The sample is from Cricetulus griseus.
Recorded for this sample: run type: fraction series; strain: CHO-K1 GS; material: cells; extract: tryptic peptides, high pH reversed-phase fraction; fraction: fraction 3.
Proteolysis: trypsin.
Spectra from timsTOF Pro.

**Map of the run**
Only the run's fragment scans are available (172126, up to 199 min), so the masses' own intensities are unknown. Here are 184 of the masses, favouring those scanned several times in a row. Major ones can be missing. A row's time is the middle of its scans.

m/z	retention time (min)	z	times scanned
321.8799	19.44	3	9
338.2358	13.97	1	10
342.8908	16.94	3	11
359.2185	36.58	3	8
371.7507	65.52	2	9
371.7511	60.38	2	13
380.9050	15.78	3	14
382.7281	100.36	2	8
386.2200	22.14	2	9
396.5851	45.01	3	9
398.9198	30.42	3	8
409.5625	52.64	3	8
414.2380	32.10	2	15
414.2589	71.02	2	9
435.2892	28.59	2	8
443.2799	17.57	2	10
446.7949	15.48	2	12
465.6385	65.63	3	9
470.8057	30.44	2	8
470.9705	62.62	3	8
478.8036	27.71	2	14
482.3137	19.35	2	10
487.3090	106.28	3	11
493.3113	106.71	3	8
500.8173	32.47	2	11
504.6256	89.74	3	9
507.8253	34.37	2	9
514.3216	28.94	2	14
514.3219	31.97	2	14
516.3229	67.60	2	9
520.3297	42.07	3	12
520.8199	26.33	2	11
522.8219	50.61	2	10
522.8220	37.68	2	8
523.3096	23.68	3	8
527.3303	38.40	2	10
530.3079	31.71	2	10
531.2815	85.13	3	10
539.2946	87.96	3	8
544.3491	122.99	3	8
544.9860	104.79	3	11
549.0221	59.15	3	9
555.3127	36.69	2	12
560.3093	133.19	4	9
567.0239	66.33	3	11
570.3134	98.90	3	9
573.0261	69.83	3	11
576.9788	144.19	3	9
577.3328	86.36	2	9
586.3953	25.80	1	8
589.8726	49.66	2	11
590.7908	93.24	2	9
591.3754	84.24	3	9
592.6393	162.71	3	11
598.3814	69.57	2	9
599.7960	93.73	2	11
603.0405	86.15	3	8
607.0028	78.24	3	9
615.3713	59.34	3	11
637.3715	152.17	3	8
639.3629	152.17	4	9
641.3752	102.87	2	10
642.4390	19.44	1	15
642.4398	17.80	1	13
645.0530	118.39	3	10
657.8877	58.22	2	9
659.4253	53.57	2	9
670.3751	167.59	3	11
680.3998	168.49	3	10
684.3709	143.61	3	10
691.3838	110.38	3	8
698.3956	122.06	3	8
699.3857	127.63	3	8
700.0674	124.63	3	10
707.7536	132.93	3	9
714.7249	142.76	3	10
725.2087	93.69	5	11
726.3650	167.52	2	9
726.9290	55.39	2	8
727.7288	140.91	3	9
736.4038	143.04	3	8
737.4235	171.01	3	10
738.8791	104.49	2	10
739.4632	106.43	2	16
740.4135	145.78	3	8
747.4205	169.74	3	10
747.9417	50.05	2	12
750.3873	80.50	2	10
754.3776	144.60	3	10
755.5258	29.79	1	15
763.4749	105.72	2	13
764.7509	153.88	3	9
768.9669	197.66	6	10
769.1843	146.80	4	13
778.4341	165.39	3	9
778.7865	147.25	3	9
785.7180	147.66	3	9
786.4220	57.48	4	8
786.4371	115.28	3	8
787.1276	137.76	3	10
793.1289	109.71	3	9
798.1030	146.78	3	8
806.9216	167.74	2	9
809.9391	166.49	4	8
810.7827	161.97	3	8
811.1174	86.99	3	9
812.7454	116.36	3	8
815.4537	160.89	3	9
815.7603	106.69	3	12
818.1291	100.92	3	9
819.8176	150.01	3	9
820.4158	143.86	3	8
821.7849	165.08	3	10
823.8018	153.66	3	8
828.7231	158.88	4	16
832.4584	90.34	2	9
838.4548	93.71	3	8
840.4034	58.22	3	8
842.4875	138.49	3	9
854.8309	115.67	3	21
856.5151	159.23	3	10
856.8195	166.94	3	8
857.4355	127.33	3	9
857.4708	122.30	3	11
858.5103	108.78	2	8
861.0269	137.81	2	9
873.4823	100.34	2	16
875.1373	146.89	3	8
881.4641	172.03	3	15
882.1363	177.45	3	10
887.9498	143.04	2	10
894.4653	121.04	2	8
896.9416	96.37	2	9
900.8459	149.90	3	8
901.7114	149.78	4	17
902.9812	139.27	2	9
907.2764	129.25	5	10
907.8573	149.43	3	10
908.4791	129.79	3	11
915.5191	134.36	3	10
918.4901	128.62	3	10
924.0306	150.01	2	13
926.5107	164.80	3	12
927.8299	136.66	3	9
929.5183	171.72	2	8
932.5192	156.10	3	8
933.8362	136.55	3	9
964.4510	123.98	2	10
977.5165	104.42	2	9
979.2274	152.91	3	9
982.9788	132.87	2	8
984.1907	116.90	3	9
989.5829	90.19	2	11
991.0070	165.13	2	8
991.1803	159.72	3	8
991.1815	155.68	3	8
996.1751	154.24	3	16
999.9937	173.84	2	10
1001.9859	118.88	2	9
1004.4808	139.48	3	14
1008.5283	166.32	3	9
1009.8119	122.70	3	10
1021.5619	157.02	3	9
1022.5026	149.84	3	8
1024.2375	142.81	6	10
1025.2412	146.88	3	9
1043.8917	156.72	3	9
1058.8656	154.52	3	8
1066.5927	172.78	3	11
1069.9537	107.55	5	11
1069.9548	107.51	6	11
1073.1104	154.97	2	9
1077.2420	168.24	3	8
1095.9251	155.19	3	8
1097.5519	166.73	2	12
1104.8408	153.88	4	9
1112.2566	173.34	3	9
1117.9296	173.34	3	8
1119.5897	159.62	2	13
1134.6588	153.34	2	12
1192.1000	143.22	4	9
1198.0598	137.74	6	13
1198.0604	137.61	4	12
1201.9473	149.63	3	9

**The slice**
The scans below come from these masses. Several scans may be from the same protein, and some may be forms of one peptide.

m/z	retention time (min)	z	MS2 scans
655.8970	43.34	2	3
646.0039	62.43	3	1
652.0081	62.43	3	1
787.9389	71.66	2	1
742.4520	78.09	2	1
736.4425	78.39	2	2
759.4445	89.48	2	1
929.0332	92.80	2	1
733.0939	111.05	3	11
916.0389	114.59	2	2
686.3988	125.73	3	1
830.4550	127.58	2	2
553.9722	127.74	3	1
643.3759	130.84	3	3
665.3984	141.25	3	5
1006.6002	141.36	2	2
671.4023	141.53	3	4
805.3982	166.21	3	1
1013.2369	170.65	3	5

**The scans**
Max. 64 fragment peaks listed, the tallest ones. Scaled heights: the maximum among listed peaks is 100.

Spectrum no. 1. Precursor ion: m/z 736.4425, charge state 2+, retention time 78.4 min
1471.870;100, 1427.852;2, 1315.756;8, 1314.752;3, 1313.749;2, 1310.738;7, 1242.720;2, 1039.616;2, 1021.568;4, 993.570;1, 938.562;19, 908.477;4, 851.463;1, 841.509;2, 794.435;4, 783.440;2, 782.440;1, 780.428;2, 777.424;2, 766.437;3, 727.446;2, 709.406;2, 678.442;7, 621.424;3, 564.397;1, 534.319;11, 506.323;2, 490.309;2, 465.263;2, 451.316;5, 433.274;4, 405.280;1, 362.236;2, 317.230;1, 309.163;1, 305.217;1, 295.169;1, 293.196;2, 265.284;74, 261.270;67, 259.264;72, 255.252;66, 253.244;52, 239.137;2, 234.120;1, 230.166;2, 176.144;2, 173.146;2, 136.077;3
Assignment: [+304.2071]-GATPYGGIK[+304.2071] [good]
Identified fragments:
| m/z | ion |
|---|---|
| 1471.870 | precursor |
| 938.562 | y6 |
| 534.319 | b3 |
| 678.442 | y4 |
| 451.316 | y1 |
| 433.274 | b2 |
| 1021.568 | b8 |
| 908.477 | b7 |
| 794.435 | b5 |
| 621.424 | y3 |
| 136.077 | Y immonium |
| 766.437 | a5 |
| 1039.616 | y7 |
| 727.446 | precursor-H2O++ |
| 841.509 | y5 |
| 362.236 | b1 |
| 506.323 | a3 |
| 405.280 | a2 |
| 564.397 | y2 |
| 851.463 | b6 |
| 993.570 | a8 |

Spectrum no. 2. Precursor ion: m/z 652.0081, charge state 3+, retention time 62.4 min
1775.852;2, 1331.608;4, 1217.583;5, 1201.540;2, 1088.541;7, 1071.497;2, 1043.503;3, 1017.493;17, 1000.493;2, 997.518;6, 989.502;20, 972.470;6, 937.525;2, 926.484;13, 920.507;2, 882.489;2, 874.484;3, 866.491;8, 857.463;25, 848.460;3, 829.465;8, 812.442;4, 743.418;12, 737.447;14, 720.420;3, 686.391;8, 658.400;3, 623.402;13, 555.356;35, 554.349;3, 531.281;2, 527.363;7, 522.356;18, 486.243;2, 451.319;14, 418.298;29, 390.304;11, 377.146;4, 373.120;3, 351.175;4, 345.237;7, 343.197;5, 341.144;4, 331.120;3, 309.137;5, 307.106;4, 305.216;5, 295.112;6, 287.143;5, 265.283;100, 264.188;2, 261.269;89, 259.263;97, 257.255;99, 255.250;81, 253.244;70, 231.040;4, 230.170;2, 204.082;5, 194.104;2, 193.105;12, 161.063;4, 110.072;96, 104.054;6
Assignment: [+304.2071]-IHMGNC[+57.0215]AENTAK[+304.2071] [firm]
Identified fragments:
| m/z | ion |
|---|---|
| 110.072 | H immonium |
| 555.356 | b2 |
| 418.298 | b1 |
| 857.463 | b5 |
| 989.502 | a6 |
| 522.356 | y2 |
| 1017.493 | b6 |
| 451.319 | y1 |
| 737.447 | y4 |
| 623.402 | y3 |
| 743.418 | b4 |
| 390.304 | a1 |
| 686.391 | b3 |
| 866.491 | y5 |
| 829.465 | a5 |
| 527.363 | a2 |
| 1088.541 | b7 |
| 104.054 | M immonium |
| 1217.583 | b8 |
| 305.216 | cleaved tag |
| 1331.608 | b9 |
| 720.420 | y4-NH3 |
| 658.400 | a3 |
| 1071.497 | b7-NH3 |
| 937.525 | y6 |
| 920.507 | y6-NH3 |

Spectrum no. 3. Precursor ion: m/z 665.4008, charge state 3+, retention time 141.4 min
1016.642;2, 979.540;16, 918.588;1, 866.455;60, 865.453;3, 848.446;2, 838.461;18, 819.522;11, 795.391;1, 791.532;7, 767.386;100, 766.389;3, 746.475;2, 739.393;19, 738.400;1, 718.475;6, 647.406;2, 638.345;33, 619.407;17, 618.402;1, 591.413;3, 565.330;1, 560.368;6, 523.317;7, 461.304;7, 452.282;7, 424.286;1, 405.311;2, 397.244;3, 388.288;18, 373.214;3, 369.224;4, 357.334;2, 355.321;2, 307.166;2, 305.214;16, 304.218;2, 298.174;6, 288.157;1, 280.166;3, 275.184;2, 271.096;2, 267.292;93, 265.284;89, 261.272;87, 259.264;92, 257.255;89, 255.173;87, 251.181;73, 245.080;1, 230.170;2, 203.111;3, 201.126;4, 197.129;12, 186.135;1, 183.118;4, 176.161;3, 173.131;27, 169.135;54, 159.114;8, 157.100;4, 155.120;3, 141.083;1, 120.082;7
Assignment: [+304.2071]-FADEVIPVTVS[-18.0106]VK[+304.2071] [good]
Identified fragments:
| m/z | ion |
|---|---|
| 767.386 | b4 |
| 866.455 | b5 |
| 638.345 | b3 |
| 739.393 | a4 |
| 838.461 | a5 |
| 619.407 | y3 |
| 305.214 | cleaved tag |
| 979.540 | b6 |
| 819.522 | y5 |
| 523.317 | b2 |
| 120.082 | F immonium |
| 452.282 | b1 |
| 298.174 | int. PVT |
| 718.475 | y4 |
| 397.244 | int. PVTV |
| 280.166 | int. PVT-H2O |
| 848.446 | b5-H2O |
| 424.286 | a1 |
| 918.588 | y6 |
| 565.330 | int. PVTVS[-18.0106]V |

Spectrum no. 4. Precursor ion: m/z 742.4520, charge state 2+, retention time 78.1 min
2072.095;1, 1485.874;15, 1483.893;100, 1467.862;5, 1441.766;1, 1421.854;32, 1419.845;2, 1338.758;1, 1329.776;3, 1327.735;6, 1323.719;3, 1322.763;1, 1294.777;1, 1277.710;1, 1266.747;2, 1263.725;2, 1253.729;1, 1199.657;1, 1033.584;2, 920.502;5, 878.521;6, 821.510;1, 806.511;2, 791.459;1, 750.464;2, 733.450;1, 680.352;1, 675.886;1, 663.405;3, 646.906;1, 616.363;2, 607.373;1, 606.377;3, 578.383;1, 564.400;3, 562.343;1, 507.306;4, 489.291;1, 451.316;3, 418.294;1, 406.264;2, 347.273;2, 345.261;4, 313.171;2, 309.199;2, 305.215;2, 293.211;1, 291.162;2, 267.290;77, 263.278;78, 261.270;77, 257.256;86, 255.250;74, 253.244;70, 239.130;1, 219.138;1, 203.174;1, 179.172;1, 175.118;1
Assignment: [+304.2071]-TTVGAGELK[+304.2071] [good]
Identified fragments:
| m/z | ion |
|---|---|
| 1483.893 | precursor |
| 878.521 | y6 |
| 920.502 | b7 |
| 507.306 | b2 |
| 663.405 | b4 |
| 564.400 | y2 |
| 451.316 | y1 |
| 606.377 | b3 |
| 406.264 | b1 |
| 305.215 | cleaved tag |
| 750.464 | y4 |
| 1033.584 | b8 |
| 578.383 | a3 |
| 821.510 | y5 |
| 733.450 | precursor-H2O++ |
| 489.291 | b2-H2O |
| 791.459 | b6 |

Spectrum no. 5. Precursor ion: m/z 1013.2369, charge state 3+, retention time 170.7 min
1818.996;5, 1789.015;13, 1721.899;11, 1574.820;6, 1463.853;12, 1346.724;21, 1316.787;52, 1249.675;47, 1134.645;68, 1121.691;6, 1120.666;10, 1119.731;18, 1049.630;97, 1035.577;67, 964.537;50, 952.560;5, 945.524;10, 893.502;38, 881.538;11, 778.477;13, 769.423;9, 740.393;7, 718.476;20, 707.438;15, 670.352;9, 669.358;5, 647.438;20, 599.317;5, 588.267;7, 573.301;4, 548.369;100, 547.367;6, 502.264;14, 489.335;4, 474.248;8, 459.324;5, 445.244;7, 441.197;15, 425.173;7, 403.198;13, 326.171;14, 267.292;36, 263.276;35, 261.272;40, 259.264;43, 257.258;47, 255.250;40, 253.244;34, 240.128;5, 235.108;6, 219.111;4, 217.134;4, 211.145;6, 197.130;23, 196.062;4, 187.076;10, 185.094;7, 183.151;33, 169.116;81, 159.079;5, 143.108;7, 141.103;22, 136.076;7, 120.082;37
Assignment: [+304.2071]-IAAFADAAVDPIDFPVAPAYAVPK[+304.2071] [firm]
Identified fragments:
| m/z | ion |
|---|---|
| 548.369 | y2 |
| 1049.630 | y7 |
| 1134.645 | b9 |
| 1035.577 | b8 |
| 1316.787 | y10 |
| 964.537 | b7 |
| 1249.675 | b10 |
| 893.502 | b6 |
| 120.082 | F immonium |
| 1346.724 | b11 |
| 718.476 | y4 |
| 647.438 | y3 |
| 441.197 | int. DPID |
| 707.438 | b4 |
| 326.171 | int. DPI |
| 502.264 | int. PAYAV |
| 1789.015 | y14 |
| 778.477 | b5 |
| 403.198 | int. APAY |
| 1463.853 | y11 |
| 881.538 | y5 |
| 1721.899 | b14 |
| 1120.666 | y8 |
| 136.076 | Y immonium |
| 235.108 | int. AY |
| 211.145 | int. PI |
| 1574.820 | b13 |
| 599.317 | int. PVAPAY |
| 669.358 | int. PIDFPV |
| 219.111 | int. AF |
| 489.335 | b2 |

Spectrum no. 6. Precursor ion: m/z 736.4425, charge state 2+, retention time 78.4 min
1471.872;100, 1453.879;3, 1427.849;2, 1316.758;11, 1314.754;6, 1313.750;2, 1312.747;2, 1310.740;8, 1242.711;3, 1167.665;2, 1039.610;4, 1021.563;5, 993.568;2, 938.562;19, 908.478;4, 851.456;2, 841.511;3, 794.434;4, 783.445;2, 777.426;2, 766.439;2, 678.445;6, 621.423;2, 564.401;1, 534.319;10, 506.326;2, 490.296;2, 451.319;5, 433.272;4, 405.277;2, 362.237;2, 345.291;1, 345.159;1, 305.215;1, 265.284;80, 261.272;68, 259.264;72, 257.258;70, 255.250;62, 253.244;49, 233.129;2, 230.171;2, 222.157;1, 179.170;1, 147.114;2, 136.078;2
Same precursor as scan 1 and at about the same time. The peaks in common include that scan's b8, y1, y2, y3, y4, y5, y6 and y7.
Assignment: [+304.2071]-GATPYGGIK[+304.2071] [good]
Identified fragments:
| m/z | ion |
|---|---|
| 1471.872 | precursor |
| 938.562 | y6 |
| 534.319 | b3 |
| 678.445 | y4 |
| 451.319 | y1 |
| 1021.563 | b8 |
| 794.434 | b5 |
| 433.272 | b2 |
| 1039.610 | y7 |
| 908.478 | b7 |
| 841.511 | y5 |
| 851.456 | b6 |
| 621.423 | y3 |
| 766.439 | a5 |
| 506.326 | a3 |
| 362.237 | b1 |
| 405.277 | a2 |
| 993.568 | a8 |
| 305.215 | cleaved tag |
| 564.401 | y2 |

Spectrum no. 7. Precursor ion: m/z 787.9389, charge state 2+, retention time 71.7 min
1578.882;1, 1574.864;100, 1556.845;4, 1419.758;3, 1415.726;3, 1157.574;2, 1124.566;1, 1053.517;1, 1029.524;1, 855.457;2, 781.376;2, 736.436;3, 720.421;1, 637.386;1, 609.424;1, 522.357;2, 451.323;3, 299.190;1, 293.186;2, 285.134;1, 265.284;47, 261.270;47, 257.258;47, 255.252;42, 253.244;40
Assignment: [+304.2071]-IQSSSMDAK[+304.2071] [good]
Identified fragments:
| m/z | ion |
|---|---|
| 1574.864 | precursor |
| 451.323 | y1 |
| 522.357 | y2 |
| 855.457 | y5 |
| 1157.574 | y8 |
| 1029.524 | y7 |
| 1053.517 | b7 |
| 720.421 | b4 |
| 637.386 | y3 |
| 1124.566 | b8 |

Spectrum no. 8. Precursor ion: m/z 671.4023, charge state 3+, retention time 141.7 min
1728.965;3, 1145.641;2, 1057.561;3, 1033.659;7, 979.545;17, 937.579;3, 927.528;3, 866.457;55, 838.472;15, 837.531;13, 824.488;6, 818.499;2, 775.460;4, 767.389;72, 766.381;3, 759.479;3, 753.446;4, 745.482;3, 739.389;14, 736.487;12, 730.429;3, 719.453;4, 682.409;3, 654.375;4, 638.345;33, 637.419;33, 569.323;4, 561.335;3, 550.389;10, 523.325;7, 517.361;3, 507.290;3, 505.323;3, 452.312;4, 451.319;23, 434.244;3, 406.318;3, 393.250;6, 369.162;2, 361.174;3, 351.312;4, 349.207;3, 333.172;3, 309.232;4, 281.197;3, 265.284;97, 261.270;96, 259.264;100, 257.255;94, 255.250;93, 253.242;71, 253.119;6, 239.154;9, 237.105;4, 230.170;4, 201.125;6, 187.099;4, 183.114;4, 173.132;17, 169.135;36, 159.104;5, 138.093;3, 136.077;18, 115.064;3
Against scan 3, the neutral mass is about 18.00 Da heavier. The peaks in common include that scan's b2, b3, b4, b5 and b6. Moved by the same mass: scan 3's y3 to 637.419, y4 to 736.487, y5 to 837.531.
Assignment: [+304.2071]-FADEVIPVTVSVK[+304.2071] [firm]
Identified fragments:
| m/z | ion |
|---|---|
| 767.389 | b4 |
| 866.457 | b5 |
| 638.345 | b3 |
| 637.419 | y3 |
| 451.319 | y1 |
| 979.545 | b6 |
| 739.389 | a4 |
| 837.531 | y5 |
| 736.487 | y4 |
| 550.389 | y2 |
| 523.325 | b2 |
| 1033.659 | y7 |
| 719.453 | y4-NH3 |

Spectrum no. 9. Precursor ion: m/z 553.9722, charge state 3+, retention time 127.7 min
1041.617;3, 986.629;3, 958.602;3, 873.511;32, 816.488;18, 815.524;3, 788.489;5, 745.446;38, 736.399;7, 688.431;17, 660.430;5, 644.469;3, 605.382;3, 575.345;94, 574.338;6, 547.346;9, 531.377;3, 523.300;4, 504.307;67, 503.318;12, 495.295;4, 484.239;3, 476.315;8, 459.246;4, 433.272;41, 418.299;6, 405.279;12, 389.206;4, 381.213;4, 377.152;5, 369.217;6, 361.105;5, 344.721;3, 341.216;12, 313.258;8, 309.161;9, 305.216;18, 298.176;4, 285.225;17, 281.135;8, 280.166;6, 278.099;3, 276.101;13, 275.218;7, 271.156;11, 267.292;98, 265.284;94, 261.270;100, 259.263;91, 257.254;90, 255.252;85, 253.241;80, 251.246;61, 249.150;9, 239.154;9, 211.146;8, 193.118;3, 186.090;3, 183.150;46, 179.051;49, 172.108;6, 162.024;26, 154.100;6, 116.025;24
Assignment: [+304.2071]-QAALGAGLPISTPC[+57.0215] [firm]
Identified fragments:
| m/z | ion |
|---|---|
| 575.345 | b3 |
| 504.307 | b2 |
| 179.051 | y1 |
| 433.272 | b1 |
| 745.446 | b5 |
| 873.511 | b7 |
| 305.216 | cleaved tag |
| 816.488 | b6 |
| 688.431 | b4 |
| 276.101 | y2 |
| 405.279 | a1 |
| 547.346 | a3 |
| 476.315 | a2 |
| 280.166 | int. PIS-H2O |
| 788.489 | a6 |
| 377.152 | y3 |
| 298.176 | int. PIS |

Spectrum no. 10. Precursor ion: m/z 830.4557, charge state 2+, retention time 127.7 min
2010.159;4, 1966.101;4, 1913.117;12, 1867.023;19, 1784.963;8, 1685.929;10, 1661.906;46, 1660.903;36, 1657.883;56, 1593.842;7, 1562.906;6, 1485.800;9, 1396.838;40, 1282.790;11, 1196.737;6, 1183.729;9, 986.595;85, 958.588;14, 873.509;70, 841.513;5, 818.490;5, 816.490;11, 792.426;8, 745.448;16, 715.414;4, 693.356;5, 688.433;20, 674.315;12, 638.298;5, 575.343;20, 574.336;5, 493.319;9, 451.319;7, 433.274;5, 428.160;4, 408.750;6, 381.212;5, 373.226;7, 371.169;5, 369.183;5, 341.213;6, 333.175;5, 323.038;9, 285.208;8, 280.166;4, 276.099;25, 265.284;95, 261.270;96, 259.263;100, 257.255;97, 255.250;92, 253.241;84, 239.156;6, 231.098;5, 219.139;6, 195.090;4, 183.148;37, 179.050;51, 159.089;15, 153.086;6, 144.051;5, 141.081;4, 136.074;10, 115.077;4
Same neutral mass as scan 9, in a different charge state and at about the same time. Shared peaks include that scan's b1, b3, b4, b5, b6, b7, y1 and y2.
Assignment: [+304.2071]-QAALGAGLPISTPC[+57.0215] [firm]
Identified fragments:
| m/z | ion |
|---|---|
| 986.595 | b8 |
| 873.509 | b7 |
| 179.050 | y1 |
| 276.099 | y2 |
| 575.343 | b3 |
| 688.433 | b4 |
| 745.448 | b5 |
| 674.315 | y6 |
| 816.490 | b6 |
| 1196.737 | b10 |
| 433.274 | b1 |

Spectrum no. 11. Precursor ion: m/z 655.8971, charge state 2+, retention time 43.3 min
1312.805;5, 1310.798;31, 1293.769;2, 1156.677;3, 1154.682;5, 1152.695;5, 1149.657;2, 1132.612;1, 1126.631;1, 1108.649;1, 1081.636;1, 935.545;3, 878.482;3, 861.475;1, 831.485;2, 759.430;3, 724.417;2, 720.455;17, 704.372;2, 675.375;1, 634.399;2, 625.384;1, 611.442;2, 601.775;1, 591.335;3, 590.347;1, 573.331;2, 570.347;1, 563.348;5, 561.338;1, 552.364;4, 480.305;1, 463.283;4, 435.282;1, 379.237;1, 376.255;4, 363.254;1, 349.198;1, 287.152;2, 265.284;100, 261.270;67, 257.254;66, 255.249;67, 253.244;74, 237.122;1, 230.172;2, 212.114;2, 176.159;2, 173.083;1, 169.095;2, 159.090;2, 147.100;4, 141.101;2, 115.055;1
Assignment: [+304.2071]-ASQPATK[+304.2071] [speculative]
Identified fragments:
| m/z | ion |
|---|---|
| 720.455 | y4 |
| 563.348 | a3 |
| 376.255 | b1 |
| 463.283 | b2 |
| 552.364 | y2 |
| 591.335 | b3 |
| 935.545 | y6 |
| 759.430 | b5 |
| 831.485 | y5-NH3 |
| 573.331 | b3-H2O |
| 435.282 | a2 |

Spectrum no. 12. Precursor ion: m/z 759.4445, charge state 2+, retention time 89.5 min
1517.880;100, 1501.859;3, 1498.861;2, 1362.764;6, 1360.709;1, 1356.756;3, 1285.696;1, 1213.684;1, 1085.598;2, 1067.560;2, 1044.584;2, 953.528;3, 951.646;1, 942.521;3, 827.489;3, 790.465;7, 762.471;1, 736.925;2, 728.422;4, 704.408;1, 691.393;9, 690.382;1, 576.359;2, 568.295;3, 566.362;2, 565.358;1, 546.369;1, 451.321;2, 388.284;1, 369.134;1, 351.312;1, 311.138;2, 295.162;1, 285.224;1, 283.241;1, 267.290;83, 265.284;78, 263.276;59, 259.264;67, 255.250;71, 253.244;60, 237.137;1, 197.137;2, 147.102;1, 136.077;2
Assignment: [+304.2071]-GLTDVYNK[+304.2071] [fair]
Identified fragments:
| m/z | ion |
|---|---|
| 1517.880 | precursor |
| 691.393 | b4 |
| 790.465 | b5 |
| 728.422 | y3 |
| 953.528 | b6 |
| 827.489 | y4 |
| 942.521 | y5 |
| 136.077 | Y immonium |
| 451.321 | y1 |
| 576.359 | b3 |
| 1067.560 | b7 |
| 565.358 | y2 |

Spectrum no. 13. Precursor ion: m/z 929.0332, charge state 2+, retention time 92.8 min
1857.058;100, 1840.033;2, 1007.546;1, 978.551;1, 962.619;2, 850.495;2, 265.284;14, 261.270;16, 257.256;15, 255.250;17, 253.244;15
Assignment: [+304.2071]-EATTSTPLLTSK[+304.2071] [tentative]
Identified fragments:
| m/z | ion |
|---|---|
| 962.619 | y6 |

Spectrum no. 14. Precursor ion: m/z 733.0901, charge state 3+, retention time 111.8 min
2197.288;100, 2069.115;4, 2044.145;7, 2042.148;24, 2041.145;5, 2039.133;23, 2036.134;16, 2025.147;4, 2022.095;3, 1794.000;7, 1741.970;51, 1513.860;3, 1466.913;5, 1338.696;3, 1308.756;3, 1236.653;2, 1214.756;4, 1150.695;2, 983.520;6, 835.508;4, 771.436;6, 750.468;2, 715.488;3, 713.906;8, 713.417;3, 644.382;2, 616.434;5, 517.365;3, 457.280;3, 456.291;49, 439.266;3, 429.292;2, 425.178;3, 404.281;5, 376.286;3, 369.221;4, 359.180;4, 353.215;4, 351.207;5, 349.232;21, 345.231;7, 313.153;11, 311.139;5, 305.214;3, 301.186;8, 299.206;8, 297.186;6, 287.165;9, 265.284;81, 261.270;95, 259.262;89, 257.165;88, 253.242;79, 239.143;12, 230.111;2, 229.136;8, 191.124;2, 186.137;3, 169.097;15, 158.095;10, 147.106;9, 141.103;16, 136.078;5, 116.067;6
Assignment: [+304.2071]-VLVVGATNRPDSLDPALR [good]
Identified fragments:
| m/z | ion |
|---|---|
| 1741.970 | b14 |
| 456.291 | y4 |
| 983.520 | y9 |
| 771.436 | y7 |
| 404.281 | b1 |
| 616.434 | b3 |
| 1214.756 | b9 |
| 1513.860 | b12 |
| 376.286 | a1 |
| 305.214 | cleaved tag |
| 517.365 | b2 |
| 439.266 | y4-NH3 |

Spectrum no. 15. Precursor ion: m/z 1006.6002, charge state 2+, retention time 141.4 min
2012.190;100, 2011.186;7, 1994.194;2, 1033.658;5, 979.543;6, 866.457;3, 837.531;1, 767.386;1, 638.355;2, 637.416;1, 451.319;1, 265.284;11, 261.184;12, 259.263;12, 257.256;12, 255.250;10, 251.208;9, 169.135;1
Same neutral mass as scan 8, in a different charge state and at about the same time. Recurring here: that scan's b3, b4, b5, b6, y1, y3, y5 and y7.
Assignment: [+304.2071]-FADEVIPVTVSVK[+304.2071] [good]
Identified fragments:
| m/z | ion |
|---|---|
| 2012.190 | precursor |
| 979.543 | b6 |
| 1033.658 | y7 |
| 866.457 | b5 |
| 638.355 | b3 |
| 637.416 | y3 |
| 837.531 | y5 |
| 451.319 | y1 |
| 767.386 | b4 |

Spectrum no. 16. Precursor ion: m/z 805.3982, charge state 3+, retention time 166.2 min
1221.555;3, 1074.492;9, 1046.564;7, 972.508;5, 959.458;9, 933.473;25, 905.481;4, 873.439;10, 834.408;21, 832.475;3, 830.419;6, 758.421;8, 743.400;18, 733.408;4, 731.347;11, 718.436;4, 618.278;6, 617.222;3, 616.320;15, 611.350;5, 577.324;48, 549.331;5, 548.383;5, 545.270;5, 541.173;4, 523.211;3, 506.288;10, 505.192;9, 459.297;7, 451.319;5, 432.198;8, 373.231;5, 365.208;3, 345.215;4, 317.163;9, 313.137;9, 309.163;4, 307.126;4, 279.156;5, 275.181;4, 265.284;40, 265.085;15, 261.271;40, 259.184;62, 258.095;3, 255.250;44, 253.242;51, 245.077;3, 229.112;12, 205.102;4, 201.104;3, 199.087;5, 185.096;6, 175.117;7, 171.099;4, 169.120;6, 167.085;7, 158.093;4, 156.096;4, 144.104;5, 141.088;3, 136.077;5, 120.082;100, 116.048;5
Assignment: [+304.2071]-NSAPC[+57.0215]VIFFDEVDALC[+57.0215]PR [firm]
Identified fragments:
| m/z | ion |
|---|---|
| 120.082 | F immonium |
| 577.324 | b3 |
| 933.473 | b6 |
| 834.408 | b5 |
| 616.320 | y5 |
| 731.347 | y6 |
| 506.288 | b2 |
| 1074.492 | y9 |
| 959.458 | y8 |
| 432.198 | y3 |
| 1046.564 | b7 |
| 175.117 | y1 |
| 830.419 | y7 |
| 549.331 | a3 |
| 158.093 | y1-NH3 |
| 905.481 | a6 |
| 1221.555 | y10 |

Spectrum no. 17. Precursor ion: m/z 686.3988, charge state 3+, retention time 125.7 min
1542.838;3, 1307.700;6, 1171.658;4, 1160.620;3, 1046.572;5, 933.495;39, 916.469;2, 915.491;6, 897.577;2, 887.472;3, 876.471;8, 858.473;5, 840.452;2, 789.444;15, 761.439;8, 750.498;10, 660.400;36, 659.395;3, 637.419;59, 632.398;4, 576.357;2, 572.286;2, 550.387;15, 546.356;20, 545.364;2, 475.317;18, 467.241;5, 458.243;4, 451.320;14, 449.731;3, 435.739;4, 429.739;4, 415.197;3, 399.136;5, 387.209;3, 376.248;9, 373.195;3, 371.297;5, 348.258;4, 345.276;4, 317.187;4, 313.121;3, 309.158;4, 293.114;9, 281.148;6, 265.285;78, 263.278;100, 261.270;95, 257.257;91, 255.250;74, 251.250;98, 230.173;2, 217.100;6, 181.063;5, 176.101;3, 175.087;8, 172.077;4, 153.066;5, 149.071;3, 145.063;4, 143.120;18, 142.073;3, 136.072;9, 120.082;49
Assignment: [+304.2071]-AVANESGLNFISVK[+304.2071] [firm]
Identified fragments:
| m/z | ion |
|---|---|
| 637.419 | y3 |
| 120.082 | F immonium |
| 933.495 | b7 |
| 660.400 | b4 |
| 546.356 | b3 |
| 475.317 | b2 |
| 550.387 | y2 |
| 789.444 | b5 |
| 451.320 | y1 |
| 750.498 | y4 |
| 376.248 | b1 |
| 876.471 | b6 |
| 1307.700 | b10 |
| 915.491 | b7-H2O |
| 858.473 | b6-H2O |
| 1046.572 | b8 |
| 348.258 | a1 |
| 1160.620 | b9 |
| 897.577 | y5 |
| 916.469 | b7-NH3 |

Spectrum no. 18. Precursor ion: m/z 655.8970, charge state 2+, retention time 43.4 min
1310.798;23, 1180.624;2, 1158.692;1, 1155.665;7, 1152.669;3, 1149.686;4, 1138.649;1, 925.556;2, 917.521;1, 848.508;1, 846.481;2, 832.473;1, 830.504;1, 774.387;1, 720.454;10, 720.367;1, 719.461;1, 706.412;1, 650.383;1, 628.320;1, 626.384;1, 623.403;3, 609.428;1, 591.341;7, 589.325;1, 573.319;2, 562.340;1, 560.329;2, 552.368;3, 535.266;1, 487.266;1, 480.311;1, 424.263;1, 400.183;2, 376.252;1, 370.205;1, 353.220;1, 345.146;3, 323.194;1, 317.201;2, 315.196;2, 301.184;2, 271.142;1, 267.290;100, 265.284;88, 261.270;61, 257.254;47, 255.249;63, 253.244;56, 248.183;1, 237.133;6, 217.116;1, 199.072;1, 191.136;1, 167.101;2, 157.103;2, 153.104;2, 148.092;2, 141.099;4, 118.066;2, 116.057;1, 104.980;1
Assignment: [+304.2071]-ASQPATK[+304.2071] [fair]
Identified fragments:
| m/z | ion |
|---|---|
| 1310.798 | precursor |
| 720.454 | y4 |
| 591.341 | b3 |
| 552.368 | y2 |
| 623.403 | y3 |
| 917.521 | y6-H2O |
| 848.508 | y5 |
| 830.504 | y5-H2O |
| 376.252 | b1 |

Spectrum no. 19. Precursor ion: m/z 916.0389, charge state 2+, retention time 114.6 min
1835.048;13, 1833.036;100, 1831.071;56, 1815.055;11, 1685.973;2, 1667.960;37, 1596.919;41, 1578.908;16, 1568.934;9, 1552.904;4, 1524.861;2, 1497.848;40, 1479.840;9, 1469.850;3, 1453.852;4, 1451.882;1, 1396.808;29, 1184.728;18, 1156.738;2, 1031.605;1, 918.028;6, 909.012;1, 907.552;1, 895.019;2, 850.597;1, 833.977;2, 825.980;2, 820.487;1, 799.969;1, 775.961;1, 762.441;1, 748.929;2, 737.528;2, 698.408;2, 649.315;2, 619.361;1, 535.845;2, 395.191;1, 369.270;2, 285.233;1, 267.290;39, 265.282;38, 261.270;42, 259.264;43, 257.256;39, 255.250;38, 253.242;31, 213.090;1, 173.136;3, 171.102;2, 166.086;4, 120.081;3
Assignment: no peptide assigned

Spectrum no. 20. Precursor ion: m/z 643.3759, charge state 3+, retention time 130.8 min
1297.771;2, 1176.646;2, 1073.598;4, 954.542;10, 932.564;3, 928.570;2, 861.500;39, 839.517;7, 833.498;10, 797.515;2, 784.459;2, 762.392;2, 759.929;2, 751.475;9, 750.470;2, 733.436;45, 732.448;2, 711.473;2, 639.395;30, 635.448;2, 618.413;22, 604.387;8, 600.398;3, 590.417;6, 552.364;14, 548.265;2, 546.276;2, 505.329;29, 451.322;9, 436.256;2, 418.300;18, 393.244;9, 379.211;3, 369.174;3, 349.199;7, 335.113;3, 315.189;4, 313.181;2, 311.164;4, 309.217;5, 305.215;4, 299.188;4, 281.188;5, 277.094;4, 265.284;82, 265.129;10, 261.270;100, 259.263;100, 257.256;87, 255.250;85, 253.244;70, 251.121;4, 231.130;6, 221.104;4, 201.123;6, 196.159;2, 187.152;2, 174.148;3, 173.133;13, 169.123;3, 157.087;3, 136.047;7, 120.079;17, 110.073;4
Assignment: [+304.2071]-ISLDQIDSLSTK[+304.2071] [firm]
Identified fragments:
| m/z | ion |
|---|---|
| 733.436 | b4 |
| 861.500 | b5 |
| 639.395 | y3 |
| 505.329 | b2 |
| 618.413 | b3 |
| 418.300 | b1 |
| 552.364 | y2 |
| 954.542 | y6 |
| 451.322 | y1 |
| 839.517 | y5 |
| 590.417 | a3 |
| 305.215 | cleaved tag |
| 600.398 | b3-H2O |
| 1176.646 | b8 |

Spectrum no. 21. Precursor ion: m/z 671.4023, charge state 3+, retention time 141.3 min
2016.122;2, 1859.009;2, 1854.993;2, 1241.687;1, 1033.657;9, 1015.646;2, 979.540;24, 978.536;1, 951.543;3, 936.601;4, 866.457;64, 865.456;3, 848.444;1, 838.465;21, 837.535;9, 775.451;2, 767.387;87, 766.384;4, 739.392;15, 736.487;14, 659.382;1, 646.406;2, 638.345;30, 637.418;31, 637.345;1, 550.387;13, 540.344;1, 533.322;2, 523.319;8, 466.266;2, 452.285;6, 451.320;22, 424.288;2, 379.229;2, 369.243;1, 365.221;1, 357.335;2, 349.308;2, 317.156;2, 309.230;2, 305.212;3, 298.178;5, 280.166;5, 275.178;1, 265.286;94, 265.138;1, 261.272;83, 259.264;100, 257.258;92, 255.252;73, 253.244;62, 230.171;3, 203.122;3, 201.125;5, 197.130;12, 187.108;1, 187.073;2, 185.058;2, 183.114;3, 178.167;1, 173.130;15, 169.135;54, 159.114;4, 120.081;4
The same precursor as scan 8 and at about the same time. Shared peaks include scan 8's b5, b6, y1, y2, y3, y4, y5 and y7.
Assignment: [+304.2071]-FADEVIPVTVSVK[+304.2071] [firm]
Identified fragments:
| m/z | ion |
|---|---|
| 767.387 | b4 |
| 866.457 | b5 |
| 637.418 | y3 |
| 638.345 | b3 |
| 979.540 | b6 |
| 451.320 | y1 |
| 838.465 | a5 |
| 739.392 | a4 |
| 736.487 | y4 |
| 550.387 | y2 |
| 1033.657 | y7 |
| 837.535 | y5 |
| 523.319 | b2 |
| 452.285 | b1 |
| 298.178 | int. PVT |
| 280.166 | int. PVT-H2O |
| 120.081 | F immonium |
| 936.601 | y6 |
| 951.543 | a6 |
| 305.212 | cleaved tag |
| 1015.646 | y7-H2O |
| 424.288 | a1 |
| 848.444 | b5-H2O |

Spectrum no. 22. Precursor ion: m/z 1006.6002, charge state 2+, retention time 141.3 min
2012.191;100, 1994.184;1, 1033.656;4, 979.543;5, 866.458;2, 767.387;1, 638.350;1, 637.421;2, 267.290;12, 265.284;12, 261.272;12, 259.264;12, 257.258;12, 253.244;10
The same precursor as scan 15 and at about the same time. The peaks in common include scan 15's b3, b4, b5, b6, y3 and y7.
Assignment: [+304.2071]-FADEVIPVTVSVK[+304.2071] [good]
Identified fragments:
| m/z | ion |
|---|---|
| 2012.191 | precursor |
| 979.543 | b6 |
| 1033.656 | y7 |
| 866.458 | b5 |
| 637.421 | y3 |
| 767.387 | b4 |
| 638.350 | b3 |

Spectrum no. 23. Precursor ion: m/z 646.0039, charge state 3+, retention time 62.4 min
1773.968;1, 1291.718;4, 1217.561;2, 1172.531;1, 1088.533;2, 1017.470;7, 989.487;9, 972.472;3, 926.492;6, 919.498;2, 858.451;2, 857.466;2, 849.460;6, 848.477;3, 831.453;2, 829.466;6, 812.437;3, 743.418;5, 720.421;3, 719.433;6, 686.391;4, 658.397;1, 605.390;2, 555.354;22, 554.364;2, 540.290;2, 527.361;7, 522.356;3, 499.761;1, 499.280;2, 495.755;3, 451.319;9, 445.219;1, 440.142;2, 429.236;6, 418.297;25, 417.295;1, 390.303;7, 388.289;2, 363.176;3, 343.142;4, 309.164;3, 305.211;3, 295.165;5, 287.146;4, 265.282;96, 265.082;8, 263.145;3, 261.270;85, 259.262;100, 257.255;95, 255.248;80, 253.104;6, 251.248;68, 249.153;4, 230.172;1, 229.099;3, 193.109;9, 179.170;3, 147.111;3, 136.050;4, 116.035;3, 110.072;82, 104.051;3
Against scan 2, the neutral mass is about 18.01 Da lighter. The peaks in common include that scan's b2, b3, b4, b5, b7, b8, y1 and y2. Shifted by that mass: that scan's y3 to 605.390, y4 to 719.433, y5 to 848.477.
Assignment: [+304.2071]-IHMGNC[+57.0215]AENT[-18.0106]AK[+304.2071] [fair]
Identified fragments:
| m/z | ion |
|---|---|
| 110.072 | H immonium |
| 418.297 | b1 |
| 555.354 | b2 |
| 451.319 | y1 |
| 527.361 | a2 |
| 390.303 | a1 |
| 429.236 | b5++ |
| 829.466 | a5 |
| 719.433 | y4 |
| 743.418 | b4 |
| 686.391 | b3 |
| 522.356 | y2 |
| 305.211 | cleaved tag |
| 848.477 | y5 |
| 104.051 | M immonium |
| 1088.533 | b7 |
| 831.453 | y5-NH3 |
| 1217.561 | b8 |
| 857.466 | b5 |
| 605.390 | y3 |
| 658.397 | a3 |

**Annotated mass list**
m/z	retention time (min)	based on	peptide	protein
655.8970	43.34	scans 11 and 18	[+304.2071]-ASQPATK[+304.2071] (uncertain)	Acat1, if the peptide is right
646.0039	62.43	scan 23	[+304.2071]-IHMGNC[+57.0215]AENT[-18.0106]AK[+304.2071] (uncertain)	Acat1, if the peptide is right
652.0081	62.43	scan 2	[+304.2071]-IHMGNC[+57.0215]AENTAK[+304.2071]	Acat1
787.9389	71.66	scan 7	[+304.2071]-IQSSSMDAK[+304.2071]	Elmo1
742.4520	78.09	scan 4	[+304.2071]-TTVGAGELK[+304.2071]	Nvl
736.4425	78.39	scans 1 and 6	[+304.2071]-GATPYGGIK[+304.2071]	Acat1
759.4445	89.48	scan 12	[+304.2071]-GLTDVYNK[+304.2071] (uncertain)	Acat1, if the peptide is right
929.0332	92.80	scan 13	[+304.2071]-EATTSTPLLTSK[+304.2071] (uncertain)	Nvl, if the peptide is right
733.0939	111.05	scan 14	[+304.2071]-VLVVGATNRPDSLDPALR	Nvl
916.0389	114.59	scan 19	unknown	-
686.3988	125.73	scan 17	[+304.2071]-AVANESGLNFISVK[+304.2071]	Nvl
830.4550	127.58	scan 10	[+304.2071]-QAALGAGLPISTPC[+57.0215]	Acat1
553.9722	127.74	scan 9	[+304.2071]-QAALGAGLPISTPC[+57.0215]	Acat1
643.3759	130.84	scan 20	[+304.2071]-ISLDQIDSLSTK[+304.2071]	DNA primase large subunit (G3HZP7)
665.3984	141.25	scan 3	[+304.2071]-FADEVIPVTVS[-18.0106]VK[+304.2071]	Acat1
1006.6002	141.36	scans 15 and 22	[+304.2071]-FADEVIPVTVSVK[+304.2071]	Acat1
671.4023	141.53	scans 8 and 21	[+304.2071]-FADEVIPVTVSVK[+304.2071]	Acat1
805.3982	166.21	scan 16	[+304.2071]-NSAPC[+57.0215]VIFFDEVDALC[+57.0215]PR	Nvl
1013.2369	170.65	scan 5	[+304.2071]-IAAFADAAVDPIDFPVAPAYAVPK[+304.2071]	Acat1

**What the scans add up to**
- Scans 1, 2, 3, 5, 6, 8, 9, 10, 15, 21 and 22: 5 peptides of Acetyl-CoA acetyltransferase, mitochondrial (Acat1, G3I0C8). These scans cover residues 103-116, 163-171, 188-199, 228-240 and 309-332 of its 424 residues. Scans 11, 12, 18 and 23 may belong here too.
- Scans 4, 14, 16 and 17: 4 peptides of Nuclear valosin-containing protein-like (Nvl, A0A8C2LNT3). These scans cover residues 403-420, 632-645, 670-687 and 812-820 of its 854 residues. Scan 13 may belong here too.